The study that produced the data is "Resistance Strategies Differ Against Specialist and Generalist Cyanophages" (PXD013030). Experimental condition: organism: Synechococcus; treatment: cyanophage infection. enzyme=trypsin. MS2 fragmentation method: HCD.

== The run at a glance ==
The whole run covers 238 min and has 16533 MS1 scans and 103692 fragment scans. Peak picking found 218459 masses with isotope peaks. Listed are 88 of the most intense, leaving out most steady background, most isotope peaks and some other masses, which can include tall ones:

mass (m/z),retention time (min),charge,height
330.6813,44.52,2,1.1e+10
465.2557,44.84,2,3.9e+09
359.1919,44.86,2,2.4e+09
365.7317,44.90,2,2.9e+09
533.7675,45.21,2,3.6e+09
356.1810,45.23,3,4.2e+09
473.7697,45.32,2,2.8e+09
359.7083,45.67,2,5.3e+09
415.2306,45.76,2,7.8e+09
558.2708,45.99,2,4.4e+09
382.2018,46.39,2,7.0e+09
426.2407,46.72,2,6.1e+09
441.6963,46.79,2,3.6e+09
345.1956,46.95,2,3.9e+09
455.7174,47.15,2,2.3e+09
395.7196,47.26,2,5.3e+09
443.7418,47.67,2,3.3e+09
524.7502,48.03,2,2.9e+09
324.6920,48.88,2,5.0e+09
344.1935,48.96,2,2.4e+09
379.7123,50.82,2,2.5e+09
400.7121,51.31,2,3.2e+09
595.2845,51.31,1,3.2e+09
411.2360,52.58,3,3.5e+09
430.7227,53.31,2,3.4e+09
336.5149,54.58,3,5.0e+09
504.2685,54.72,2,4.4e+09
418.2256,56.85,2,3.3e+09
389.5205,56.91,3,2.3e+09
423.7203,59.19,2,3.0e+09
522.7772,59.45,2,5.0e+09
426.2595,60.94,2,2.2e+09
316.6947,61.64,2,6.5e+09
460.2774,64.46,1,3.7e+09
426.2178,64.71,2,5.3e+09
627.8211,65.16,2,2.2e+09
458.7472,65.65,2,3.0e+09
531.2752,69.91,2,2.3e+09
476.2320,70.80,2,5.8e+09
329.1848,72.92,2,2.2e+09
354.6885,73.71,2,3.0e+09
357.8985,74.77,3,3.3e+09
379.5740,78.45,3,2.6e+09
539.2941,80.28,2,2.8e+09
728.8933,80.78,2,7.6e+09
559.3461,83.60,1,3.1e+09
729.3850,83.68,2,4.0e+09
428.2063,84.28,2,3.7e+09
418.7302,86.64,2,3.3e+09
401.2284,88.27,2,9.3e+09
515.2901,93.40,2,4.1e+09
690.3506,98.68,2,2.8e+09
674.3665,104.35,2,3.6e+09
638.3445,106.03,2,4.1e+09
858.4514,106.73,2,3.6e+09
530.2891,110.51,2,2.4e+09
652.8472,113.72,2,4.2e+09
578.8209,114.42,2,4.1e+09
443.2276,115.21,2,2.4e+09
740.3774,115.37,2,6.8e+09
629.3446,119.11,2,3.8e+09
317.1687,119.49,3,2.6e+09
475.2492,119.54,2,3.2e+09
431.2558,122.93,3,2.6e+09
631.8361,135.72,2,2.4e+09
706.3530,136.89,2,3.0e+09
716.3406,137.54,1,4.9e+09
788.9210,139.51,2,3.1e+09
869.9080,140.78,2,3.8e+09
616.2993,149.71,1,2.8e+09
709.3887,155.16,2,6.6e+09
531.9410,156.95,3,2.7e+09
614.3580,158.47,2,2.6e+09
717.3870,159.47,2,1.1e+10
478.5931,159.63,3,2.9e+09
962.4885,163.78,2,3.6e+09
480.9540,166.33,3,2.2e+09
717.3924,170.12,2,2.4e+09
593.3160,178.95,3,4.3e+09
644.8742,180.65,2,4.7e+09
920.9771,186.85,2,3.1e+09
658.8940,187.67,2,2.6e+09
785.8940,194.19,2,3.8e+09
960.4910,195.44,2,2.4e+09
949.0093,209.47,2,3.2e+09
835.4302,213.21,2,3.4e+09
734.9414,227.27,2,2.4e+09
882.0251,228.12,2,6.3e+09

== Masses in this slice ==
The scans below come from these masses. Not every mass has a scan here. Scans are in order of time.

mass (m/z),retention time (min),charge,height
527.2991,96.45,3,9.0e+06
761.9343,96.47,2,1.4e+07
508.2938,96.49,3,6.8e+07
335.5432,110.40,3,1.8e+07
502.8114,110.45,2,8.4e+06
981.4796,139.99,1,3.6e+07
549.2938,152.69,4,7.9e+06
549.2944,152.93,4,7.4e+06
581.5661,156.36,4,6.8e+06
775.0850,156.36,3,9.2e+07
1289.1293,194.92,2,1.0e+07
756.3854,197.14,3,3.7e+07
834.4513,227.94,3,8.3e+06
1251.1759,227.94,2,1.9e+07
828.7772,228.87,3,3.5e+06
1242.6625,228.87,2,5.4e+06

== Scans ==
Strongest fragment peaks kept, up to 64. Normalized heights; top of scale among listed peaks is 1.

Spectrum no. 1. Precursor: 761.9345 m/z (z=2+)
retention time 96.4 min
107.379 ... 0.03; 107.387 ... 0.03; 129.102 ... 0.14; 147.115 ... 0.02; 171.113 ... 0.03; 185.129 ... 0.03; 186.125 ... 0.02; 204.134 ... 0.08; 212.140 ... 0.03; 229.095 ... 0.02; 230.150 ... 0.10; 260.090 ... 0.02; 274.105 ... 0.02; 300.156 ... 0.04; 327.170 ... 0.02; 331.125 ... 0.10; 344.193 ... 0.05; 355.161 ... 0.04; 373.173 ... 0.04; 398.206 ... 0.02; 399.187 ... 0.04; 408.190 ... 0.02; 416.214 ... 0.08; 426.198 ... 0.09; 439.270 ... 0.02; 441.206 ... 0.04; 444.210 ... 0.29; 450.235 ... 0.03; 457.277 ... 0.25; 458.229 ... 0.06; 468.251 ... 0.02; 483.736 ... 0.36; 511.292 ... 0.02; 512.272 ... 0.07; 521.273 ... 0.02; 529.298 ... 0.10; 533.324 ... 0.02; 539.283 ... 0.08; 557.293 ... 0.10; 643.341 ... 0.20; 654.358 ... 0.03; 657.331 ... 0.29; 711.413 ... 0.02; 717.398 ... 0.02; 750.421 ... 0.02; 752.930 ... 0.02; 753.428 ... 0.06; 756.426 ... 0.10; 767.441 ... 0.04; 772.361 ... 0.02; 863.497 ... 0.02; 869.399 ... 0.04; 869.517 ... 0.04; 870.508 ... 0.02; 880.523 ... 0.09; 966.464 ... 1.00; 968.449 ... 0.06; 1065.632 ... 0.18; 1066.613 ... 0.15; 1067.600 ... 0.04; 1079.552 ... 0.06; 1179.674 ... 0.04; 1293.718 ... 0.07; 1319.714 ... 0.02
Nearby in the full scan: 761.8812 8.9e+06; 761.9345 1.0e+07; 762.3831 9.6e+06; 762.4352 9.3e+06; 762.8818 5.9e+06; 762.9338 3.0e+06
Annotation:
129.102 y1-18
147.115 y1
186.125 y2-18
204.134 y2
212.140 b2-18
230.150 b2
300.156 internal-IGE
327.170 b3-17
344.193 b3
441.206 b4-17
457.277 y5
533.324 y11^2+
643.341 y7
654.358 b6
711.413 y14^2+
750.421 b7-17
752.930 precursor-18^2+
756.426 y8
767.441 b7
863.497 b8-17
869.517 y9
880.523 b8
1065.632 y11
1179.674 y12
1293.718 y13
Top candidate: TKNNPVLIGEPGVGK (99%)
Probable co-eluting peptide: IGSDALPPDPQEQR/2 at m/z 761.88, with b2 171.113, b4 373.173, b5 444.210, b6 557.293, y5 657.331, y6 772.361, y8 966.464, y9 1079.552

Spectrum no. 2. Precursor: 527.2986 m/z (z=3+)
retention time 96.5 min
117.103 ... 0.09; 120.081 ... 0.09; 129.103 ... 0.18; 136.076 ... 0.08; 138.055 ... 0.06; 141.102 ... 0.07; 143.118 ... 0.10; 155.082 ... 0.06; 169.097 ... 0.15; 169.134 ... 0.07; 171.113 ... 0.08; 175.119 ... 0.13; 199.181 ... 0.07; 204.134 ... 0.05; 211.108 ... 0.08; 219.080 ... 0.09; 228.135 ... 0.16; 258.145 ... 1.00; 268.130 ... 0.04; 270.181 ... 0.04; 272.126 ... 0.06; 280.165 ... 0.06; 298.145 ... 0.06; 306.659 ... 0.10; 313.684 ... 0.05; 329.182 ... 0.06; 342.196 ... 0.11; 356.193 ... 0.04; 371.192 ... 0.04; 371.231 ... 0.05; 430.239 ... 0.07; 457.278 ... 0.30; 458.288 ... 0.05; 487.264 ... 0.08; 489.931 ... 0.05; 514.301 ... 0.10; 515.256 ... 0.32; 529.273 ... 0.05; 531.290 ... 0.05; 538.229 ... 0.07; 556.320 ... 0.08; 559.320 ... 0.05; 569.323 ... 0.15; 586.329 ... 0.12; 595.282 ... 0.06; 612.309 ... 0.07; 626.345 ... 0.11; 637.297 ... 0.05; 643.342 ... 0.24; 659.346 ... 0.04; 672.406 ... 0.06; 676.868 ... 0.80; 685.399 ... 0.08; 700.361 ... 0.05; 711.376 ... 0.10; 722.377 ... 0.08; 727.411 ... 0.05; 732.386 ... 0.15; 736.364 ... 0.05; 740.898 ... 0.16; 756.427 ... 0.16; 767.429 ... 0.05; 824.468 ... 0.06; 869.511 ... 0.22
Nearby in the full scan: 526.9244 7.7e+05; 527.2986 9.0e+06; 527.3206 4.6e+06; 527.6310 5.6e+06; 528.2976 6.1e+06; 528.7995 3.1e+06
Annotation:
129.103 y1-18
204.134 y2
298.145 b5-17^2+
306.659 b5^2+
356.193 b6^2+
457.278 y5
487.264 a4
515.256 b4
586.329 y6
595.282 b5-17
612.309 b5
643.342 y7
711.376 b6
756.427 y8
824.468 b7
869.511 y9
Top candidate: [+57.0215]-TKNNPVLIGEPGVGK (40%) or TK[+57.0215]NNPVLIGEPGVGK (25%)

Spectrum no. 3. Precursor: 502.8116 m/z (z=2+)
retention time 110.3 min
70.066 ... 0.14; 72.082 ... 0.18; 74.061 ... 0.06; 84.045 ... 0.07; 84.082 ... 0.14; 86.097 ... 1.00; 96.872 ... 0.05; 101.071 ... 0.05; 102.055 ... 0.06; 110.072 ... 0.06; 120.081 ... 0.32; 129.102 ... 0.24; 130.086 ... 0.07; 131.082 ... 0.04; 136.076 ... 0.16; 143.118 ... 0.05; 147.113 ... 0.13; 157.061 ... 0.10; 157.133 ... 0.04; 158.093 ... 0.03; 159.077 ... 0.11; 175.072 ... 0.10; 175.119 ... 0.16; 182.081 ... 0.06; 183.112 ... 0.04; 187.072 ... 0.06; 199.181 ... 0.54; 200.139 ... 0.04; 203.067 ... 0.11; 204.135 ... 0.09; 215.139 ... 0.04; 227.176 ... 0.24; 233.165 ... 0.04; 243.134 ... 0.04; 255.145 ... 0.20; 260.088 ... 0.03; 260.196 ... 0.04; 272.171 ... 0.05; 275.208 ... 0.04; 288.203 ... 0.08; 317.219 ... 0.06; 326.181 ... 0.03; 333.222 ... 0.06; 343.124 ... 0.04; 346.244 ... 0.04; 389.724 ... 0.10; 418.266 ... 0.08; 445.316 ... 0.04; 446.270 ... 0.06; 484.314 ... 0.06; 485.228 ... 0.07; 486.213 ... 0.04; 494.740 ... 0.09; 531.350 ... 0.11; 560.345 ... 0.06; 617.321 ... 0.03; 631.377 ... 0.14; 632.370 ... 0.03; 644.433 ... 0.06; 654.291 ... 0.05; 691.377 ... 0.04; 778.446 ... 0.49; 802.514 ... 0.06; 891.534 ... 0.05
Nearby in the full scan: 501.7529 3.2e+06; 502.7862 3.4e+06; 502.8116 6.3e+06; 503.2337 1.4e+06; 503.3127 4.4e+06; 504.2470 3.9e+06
Annotation:
72.082 imm V
84.082 imm K-17
86.097 imm L/I
120.081 imm F
129.102 y1-18
130.086 y1-17
147.113 y1
159.077 internal-AD-28
187.072 internal-AD
199.181 a2
200.139 internal-AK
227.176 b2
275.208 y2
346.244 y3
389.724 y7^2+
445.316 y4
446.270 y8^2+
560.345 y5
631.377 y6
778.446 y7
891.534 y8
Top candidate: LLFADVAKK (99%)

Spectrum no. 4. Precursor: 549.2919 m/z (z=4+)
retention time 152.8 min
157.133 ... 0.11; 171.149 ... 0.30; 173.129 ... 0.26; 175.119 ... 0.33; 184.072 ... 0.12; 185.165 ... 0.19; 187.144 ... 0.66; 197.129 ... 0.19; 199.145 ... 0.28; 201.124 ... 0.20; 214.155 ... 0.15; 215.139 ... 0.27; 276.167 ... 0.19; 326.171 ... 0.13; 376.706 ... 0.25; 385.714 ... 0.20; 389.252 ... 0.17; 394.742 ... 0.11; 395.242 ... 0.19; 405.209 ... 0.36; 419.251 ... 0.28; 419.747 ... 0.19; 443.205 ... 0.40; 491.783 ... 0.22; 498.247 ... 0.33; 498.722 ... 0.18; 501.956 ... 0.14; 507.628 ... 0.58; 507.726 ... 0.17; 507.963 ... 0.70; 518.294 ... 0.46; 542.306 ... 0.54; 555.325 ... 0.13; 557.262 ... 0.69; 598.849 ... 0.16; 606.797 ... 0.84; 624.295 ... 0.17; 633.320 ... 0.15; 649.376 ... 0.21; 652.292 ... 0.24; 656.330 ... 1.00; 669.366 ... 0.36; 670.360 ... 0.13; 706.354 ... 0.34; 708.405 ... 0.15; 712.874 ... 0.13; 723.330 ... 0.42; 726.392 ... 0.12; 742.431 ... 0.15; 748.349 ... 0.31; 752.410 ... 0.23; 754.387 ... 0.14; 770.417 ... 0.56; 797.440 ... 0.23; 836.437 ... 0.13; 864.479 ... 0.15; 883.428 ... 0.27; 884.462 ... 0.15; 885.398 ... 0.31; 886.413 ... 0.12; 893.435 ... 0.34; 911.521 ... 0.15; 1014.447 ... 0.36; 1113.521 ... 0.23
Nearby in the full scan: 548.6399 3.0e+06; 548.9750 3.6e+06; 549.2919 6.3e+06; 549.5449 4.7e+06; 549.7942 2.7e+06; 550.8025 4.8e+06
Annotation:
171.149 internal-VV-28
175.119 y1
187.144 internal-TL-28
197.129 internal-TL-18
199.145 internal-VV
215.139 internal-TL
376.706 b7-18^2+
385.714 b7^2+
389.252 y3
443.205 y7^2+
491.783 b9^2+
498.722 y8-18^2+
507.726 y8^2+
555.325 b5
557.262 y9^2+
606.797 y10^2+
633.320 y5
656.330 y11^2+
669.366 b6
712.874 y12^2+
748.349 y6
752.410 b7-18
754.387 y13-18^2+
770.417 b7
885.398 y7
1014.447 y8
1113.521 y9
Top candidate: LRDLGNTLVVVEHDEDTIR (98%)

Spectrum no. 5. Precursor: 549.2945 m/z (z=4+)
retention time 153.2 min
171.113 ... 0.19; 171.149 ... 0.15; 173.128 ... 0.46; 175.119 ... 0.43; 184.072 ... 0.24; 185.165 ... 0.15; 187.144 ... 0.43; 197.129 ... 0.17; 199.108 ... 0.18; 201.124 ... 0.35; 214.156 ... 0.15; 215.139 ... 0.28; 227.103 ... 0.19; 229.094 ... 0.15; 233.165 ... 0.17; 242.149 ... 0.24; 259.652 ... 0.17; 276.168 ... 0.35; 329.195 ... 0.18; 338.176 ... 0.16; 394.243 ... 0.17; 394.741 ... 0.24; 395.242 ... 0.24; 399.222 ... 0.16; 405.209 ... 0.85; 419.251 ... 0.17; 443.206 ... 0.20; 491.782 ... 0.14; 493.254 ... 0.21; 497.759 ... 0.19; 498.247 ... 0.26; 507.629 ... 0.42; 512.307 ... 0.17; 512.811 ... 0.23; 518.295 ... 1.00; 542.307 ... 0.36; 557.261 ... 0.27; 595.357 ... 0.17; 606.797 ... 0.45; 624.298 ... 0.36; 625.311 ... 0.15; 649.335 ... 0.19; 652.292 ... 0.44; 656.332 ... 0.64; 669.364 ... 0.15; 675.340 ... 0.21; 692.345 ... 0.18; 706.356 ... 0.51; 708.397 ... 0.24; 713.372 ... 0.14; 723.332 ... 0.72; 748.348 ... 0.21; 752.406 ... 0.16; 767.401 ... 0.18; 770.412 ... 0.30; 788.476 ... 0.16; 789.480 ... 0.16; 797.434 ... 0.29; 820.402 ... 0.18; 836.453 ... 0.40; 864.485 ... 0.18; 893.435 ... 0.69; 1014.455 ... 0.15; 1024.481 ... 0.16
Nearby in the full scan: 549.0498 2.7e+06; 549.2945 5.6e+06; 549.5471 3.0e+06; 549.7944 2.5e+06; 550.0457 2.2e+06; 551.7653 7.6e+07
The same precursor as scan 4 and at about the same time. The peaks in common include scan 4's b9^2+, y1, y6, y7^2+, y8, y9^2+, y10^2+ and y11^2+.
Annotation:
175.119 y1
443.206 y7^2+
491.782 b9^2+
557.261 y9^2+
606.797 y10^2+
656.332 y11^2+
669.364 b6
748.348 y6
752.406 b7-18
770.412 b7
1014.455 y8
Top candidate: LRDLGNTLVVVEHDEDTIR (98%)

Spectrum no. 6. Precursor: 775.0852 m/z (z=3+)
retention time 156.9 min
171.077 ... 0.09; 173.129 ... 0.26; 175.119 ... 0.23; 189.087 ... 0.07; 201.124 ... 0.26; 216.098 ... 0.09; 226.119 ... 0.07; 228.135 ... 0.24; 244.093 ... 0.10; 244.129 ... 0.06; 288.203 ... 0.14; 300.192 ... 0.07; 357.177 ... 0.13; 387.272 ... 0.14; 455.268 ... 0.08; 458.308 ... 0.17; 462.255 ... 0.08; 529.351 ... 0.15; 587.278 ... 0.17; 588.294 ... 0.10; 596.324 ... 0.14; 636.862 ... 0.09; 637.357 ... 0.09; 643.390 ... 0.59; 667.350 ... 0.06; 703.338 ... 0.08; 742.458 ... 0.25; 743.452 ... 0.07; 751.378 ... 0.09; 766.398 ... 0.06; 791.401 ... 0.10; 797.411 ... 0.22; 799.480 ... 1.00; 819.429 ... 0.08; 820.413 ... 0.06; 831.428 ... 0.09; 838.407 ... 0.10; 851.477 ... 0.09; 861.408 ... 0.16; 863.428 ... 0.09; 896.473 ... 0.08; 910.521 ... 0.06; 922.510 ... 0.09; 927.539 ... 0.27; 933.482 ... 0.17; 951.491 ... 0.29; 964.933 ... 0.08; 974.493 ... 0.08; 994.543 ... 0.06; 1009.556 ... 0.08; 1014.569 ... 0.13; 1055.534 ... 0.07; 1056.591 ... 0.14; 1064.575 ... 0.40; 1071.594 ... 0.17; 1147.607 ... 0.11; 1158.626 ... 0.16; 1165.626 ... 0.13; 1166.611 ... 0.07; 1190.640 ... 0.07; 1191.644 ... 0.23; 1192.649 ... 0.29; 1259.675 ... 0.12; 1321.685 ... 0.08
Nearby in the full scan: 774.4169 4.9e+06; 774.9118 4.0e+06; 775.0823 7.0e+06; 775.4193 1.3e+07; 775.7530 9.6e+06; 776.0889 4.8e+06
Annotation:
171.077 internal-TS-18
173.129 a2
175.119 y1
189.087 internal-TS
201.124 b2
216.098 internal-SQ
228.135 internal-VQ
288.203 y2
300.192 b3
357.177 internal-VQE
387.272 y3
458.308 y4
529.351 y5
643.390 y6
742.458 y7
751.378 b7
791.401 b16^2+
799.480 y8
838.407 b8
910.521 y9-17
927.539 y9
951.491 b9
1014.569 y10
1064.575 b10
1071.594 y11
1147.607 b11-18
1158.626 y12
1165.626 b11
1259.675 y13
Top candidate: SLVQEGHSLITSGSQGVNAAVIR (99%)

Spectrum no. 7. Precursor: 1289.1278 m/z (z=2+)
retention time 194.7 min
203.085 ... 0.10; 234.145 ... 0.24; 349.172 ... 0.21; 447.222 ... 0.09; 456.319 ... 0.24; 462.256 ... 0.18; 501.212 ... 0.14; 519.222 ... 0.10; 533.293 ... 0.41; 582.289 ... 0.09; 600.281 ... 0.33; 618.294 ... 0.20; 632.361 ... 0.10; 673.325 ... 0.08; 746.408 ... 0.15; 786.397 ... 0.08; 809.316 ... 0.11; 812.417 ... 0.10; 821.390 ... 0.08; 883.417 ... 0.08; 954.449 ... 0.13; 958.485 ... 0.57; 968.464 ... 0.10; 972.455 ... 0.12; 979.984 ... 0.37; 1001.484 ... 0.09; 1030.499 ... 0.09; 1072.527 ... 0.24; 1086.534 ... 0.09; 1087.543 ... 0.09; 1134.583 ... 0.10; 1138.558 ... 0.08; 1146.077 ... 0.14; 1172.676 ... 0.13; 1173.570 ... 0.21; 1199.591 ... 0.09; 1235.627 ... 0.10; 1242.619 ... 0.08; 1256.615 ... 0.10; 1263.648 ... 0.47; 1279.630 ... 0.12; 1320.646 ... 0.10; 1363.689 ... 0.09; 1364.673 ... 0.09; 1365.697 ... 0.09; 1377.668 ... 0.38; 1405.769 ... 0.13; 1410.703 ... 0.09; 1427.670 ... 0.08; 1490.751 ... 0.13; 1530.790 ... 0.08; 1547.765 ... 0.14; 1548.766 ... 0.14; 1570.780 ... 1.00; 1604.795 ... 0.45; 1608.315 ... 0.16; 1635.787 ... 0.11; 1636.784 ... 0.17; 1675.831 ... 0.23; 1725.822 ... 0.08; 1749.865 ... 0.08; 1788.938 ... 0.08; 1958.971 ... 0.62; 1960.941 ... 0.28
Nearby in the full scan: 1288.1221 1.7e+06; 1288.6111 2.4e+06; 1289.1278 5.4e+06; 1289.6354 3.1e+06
Annotation:
203.085 b2
234.145 y2
349.172 y3
462.256 y4
533.293 y5
600.281 b7-18
618.294 b7
632.361 y6
746.408 y7
883.417 b9-18
954.449 b10-18
958.485 y9
972.455 b10
979.984 y19^2+
1030.499 y20^2+
1072.527 y10
1173.570 y11
1199.591 b13
1256.615 b14
1279.630 precursor-18^2+
1320.646 y12
1377.668 y13
1490.751 y14
1547.765 y15
1548.766 y15 isotope
1604.795 y16
1675.831 y17
1958.971 y19
Top candidate: MAVTGGTPWAGGLGFTNPDNVALDSK with an M+1 precursor (99%)

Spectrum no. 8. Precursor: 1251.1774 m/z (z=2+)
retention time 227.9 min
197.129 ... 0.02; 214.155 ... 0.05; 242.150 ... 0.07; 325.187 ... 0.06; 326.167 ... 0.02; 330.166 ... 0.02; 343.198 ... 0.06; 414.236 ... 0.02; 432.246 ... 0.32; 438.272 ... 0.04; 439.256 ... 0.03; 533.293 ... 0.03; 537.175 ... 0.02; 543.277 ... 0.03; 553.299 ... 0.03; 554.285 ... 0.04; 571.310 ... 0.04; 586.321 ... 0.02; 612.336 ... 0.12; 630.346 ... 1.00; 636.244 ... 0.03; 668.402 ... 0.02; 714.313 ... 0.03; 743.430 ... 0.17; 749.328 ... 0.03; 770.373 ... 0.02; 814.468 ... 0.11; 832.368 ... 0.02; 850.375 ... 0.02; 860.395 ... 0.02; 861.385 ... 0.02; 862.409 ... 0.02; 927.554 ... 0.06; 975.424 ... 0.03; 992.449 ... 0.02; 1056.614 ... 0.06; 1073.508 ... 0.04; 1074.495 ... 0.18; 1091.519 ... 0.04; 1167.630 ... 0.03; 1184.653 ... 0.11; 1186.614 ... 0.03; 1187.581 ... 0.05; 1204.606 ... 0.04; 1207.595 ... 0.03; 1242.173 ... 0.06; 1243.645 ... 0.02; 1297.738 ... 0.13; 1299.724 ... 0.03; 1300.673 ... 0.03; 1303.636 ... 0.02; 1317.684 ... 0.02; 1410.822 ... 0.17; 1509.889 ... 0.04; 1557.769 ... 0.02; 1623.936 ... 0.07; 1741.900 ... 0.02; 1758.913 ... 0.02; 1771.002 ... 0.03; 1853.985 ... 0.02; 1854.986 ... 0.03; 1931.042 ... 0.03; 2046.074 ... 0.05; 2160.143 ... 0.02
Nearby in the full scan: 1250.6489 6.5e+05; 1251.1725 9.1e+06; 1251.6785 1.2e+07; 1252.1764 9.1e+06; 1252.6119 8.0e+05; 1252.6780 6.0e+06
Annotation:
214.155 a2
242.150 b2
325.187 b3-18
326.167 b3-17
330.166 internal-TID
343.198 b3
414.236 y4-18
432.246 y4
438.272 b4-18
439.256 b4-17
533.293 y5
537.175 internal-DC[+57.0215]FN
553.299 b5-18
554.285 b5-17
571.310 b5
612.336 y6-18
630.346 y6
714.313 b6-17
743.430 y7
814.468 y8
860.395 b7-18
861.385 b7-17
927.554 y9
975.424 b8-17
992.449 b8
1073.508 b9-18
1074.495 b9-17
1091.519 b9
1167.630 y11-17
1184.653 y11
1187.581 b10-17
1204.606 b10
1242.173 precursor-18^2+
1297.738 y12
1300.673 b11-17
1317.684 b11
1410.822 y13
1509.889 y14
1557.769 b13-17
1623.936 y15
1741.900 b15-17
1758.913 b15
1771.002 y16
1853.985 b16-18
1854.986 b16-18 isotope
1931.042 y17
2046.074 y18
Top candidate: QLTIDC[+57.0215]FNVLLQELAIPTPSTK (99%)

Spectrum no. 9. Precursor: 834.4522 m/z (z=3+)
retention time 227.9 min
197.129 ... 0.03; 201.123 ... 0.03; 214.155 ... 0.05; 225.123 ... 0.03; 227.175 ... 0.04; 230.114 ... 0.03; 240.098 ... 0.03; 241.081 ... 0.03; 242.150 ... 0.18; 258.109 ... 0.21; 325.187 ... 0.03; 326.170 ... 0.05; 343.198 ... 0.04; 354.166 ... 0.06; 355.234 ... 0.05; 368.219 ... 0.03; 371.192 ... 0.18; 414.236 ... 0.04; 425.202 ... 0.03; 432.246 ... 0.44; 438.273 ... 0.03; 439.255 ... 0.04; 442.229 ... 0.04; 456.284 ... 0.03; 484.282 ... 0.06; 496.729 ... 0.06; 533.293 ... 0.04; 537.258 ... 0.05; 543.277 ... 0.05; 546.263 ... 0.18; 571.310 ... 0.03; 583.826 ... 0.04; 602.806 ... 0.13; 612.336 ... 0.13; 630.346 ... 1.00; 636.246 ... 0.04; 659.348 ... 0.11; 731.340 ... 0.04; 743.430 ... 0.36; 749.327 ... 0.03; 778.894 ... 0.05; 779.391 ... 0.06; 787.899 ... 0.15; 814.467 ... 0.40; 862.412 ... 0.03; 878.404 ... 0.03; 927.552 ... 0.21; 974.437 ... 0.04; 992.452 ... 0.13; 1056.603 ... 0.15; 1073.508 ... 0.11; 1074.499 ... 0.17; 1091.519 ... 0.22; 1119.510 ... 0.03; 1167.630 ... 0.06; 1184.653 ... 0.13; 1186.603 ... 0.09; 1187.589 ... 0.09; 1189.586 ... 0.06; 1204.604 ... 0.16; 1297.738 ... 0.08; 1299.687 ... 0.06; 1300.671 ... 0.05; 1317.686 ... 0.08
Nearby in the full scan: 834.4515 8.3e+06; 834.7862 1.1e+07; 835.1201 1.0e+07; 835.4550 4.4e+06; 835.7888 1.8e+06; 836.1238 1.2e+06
Same neutral mass as scan 8, at another charge and at about the same time. Shared peaks include scan 8's y4, y5, y6, y7, y8, y9, y11 and y12.
Annotation:
214.155 a2
225.123 b2-17
227.175 internal-LL
230.114 internal-QE-28
240.098 internal-QE-18
242.150 b2
258.109 internal-QE
325.187 b3-18
326.170 b3-17
343.198 b3
355.234 internal-LLQ
371.192 internal-LQE
414.236 y4-18
432.246 y4
438.273 b4-18
439.255 b4-17
442.229 internal-QELA
456.284 b4
533.293 y5
571.310 b5
583.826 y11-18^2+
612.336 y6-18
630.346 y6
731.340 b6
743.430 y7
814.467 y8
878.404 b7
927.552 y9
974.437 b8-18
992.452 b8
1056.603 y10
1073.508 b9-18
1074.499 b9-17
1091.519 b9
1167.630 y11-17
1184.653 y11
1186.603 b10-18
1204.604 b10
1297.738 y12
1299.687 b11-18
1300.671 b11-17
1317.686 b11
Top candidate: QLTIDC[+57.0215]FNVLLQELAIPTPSTK (99%)

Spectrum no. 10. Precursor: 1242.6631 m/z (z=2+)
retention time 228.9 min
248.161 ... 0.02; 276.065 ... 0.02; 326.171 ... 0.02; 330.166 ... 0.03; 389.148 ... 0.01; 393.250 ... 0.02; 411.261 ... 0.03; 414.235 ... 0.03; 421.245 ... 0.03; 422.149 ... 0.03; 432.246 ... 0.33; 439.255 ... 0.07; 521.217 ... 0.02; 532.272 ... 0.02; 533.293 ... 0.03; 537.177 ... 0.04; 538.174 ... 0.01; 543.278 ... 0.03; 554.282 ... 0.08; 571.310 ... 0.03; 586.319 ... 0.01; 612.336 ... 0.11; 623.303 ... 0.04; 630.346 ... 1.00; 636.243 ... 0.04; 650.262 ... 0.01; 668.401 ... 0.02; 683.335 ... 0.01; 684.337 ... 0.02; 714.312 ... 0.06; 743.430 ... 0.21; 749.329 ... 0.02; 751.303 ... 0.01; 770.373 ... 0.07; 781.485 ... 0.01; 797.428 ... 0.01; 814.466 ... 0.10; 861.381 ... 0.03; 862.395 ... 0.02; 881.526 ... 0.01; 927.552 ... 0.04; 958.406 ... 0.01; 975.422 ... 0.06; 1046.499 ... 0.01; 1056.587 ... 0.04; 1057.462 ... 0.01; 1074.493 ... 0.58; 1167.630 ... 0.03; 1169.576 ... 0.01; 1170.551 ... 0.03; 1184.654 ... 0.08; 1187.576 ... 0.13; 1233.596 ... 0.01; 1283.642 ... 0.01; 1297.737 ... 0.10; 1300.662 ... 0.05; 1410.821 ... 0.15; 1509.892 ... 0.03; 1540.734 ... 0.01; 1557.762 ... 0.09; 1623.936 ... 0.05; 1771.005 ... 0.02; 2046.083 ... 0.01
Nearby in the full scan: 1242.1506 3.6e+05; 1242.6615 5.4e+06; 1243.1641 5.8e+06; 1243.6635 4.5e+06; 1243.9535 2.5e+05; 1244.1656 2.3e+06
Against scan 9, this peptide measures about 17.02 Da lighter. Recurring here: that scan's y5, y6, y7, y8, y9, y10, y11 and y12. Shifted by that mass: that scan's b3 to 326.171, b4 to 439.255, b5 to 554.282, b6 to 714.312, b7 to 861.381.
Annotation:
248.161 y2
276.065 internal-DC[+57.0215]
326.171 b3
330.166 internal-TID
389.148 internal-IDC[+57.0215]
411.261 a4
414.235 y4-18
421.245 b4-18
422.149 internal-C[+57.0215]FN
432.246 y4
439.255 b4
521.217 internal-C[+57.0215]FNV
533.293 y5
537.177 internal-DC[+57.0215]FN
554.282 b5
612.336 y6-18
630.346 y6
714.312 b6
743.430 y7
814.466 y8
861.381 b7
927.552 y9
958.406 b8-17
975.422 b8
1046.499 a9
1056.587 y10
1057.462 b9-17
1074.493 b9
1167.630 y11-17
1169.576 b10-18
1170.551 b10-17
1184.654 y11
1187.576 b10
1283.642 b11-17
1297.737 y12
1300.662 b11
1410.821 y13
1509.892 y14
1540.734 b13-17
1557.762 b13
1623.936 y15
1771.005 y16
Top candidate: [-17.0265]-QLTIDC[+57.0215]FNVLLQELAIPTPSTK (99%)

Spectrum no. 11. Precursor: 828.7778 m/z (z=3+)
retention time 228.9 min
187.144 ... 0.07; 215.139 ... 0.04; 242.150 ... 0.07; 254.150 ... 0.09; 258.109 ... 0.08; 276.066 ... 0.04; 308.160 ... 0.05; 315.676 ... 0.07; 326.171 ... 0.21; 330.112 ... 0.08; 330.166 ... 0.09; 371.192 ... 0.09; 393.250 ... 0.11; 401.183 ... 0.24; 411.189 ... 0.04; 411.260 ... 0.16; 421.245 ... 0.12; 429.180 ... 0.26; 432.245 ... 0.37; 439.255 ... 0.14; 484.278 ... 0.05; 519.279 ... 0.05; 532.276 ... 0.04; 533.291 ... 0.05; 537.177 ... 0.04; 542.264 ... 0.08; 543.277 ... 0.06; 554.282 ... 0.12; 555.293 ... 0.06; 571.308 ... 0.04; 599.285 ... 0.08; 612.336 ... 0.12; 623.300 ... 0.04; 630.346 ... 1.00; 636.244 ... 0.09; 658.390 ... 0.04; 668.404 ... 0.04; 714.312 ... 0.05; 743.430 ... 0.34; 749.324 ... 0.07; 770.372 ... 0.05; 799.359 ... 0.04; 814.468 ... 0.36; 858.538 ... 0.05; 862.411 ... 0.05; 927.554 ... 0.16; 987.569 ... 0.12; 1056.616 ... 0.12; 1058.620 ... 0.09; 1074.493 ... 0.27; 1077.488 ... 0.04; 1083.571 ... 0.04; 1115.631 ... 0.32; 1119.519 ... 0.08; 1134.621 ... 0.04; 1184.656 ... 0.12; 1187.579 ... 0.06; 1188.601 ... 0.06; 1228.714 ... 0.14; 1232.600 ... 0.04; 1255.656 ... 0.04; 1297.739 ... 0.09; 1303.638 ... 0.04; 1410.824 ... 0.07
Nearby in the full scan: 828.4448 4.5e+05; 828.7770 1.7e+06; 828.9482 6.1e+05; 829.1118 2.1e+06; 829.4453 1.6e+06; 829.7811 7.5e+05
The same neutral mass as scan 10, in a different charge state and at about the same time. Recurring here: scan 10's y5, y6, y7, y8, y9, y11, y12 and y13.
Annotation:
187.144 internal-LT-28
215.139 internal-LT
242.150 internal-LQ
258.109 internal-QE
276.066 internal-DC[+57.0215]
308.160 b3-18
315.676 y6^2+
326.171 b3
330.166 internal-TID
371.192 internal-LQE
411.260 a4
421.245 b4-18
432.245 y4
439.255 b4
484.278 internal-LLQE
533.291 y5
537.177 internal-DC[+57.0215]FN
554.282 b5
612.336 y6-18
630.346 y6
714.312 b6
743.430 y7
814.468 y8
927.554 y9
1074.493 b9
1184.656 y11
1187.579 b10
1297.739 y12
1410.824 y13
Top candidate: [-17.0265]-QLTIDC[+57.0215]FNVLLQELAIPTPSTK (99%)

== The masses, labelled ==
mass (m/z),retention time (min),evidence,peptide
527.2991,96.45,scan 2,[+57.0215]-TKNNPVLIGEPGVGK (only a guess)
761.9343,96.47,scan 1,TKNNPVLIGEPGVGK
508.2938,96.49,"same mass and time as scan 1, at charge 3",TKNNPVLIGEPGVGK
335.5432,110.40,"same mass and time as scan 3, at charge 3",LLFADVAKK
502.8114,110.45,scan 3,LLFADVAKK
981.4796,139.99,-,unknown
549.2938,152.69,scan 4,LRDLGNTLVVVEHDEDTIR
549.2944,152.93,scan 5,LRDLGNTLVVVEHDEDTIR
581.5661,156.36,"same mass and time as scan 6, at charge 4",SLVQEGHSLITSGSQGVNAAVIR
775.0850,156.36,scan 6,SLVQEGHSLITSGSQGVNAAVIR
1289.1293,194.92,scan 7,MAVTGGTPWAGGLGFTNPDNVALDSK with an M+1 precursor
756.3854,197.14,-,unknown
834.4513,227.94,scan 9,QLTIDC[+57.0215]FNVLLQELAIPTPSTK
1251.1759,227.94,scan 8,QLTIDC[+57.0215]FNVLLQELAIPTPSTK
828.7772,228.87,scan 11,[-17.0265]-QLTIDC[+57.0215]FNVLLQELAIPTPSTK
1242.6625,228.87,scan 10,[-17.0265]-QLTIDC[+57.0215]FNVLLQELAIPTPSTK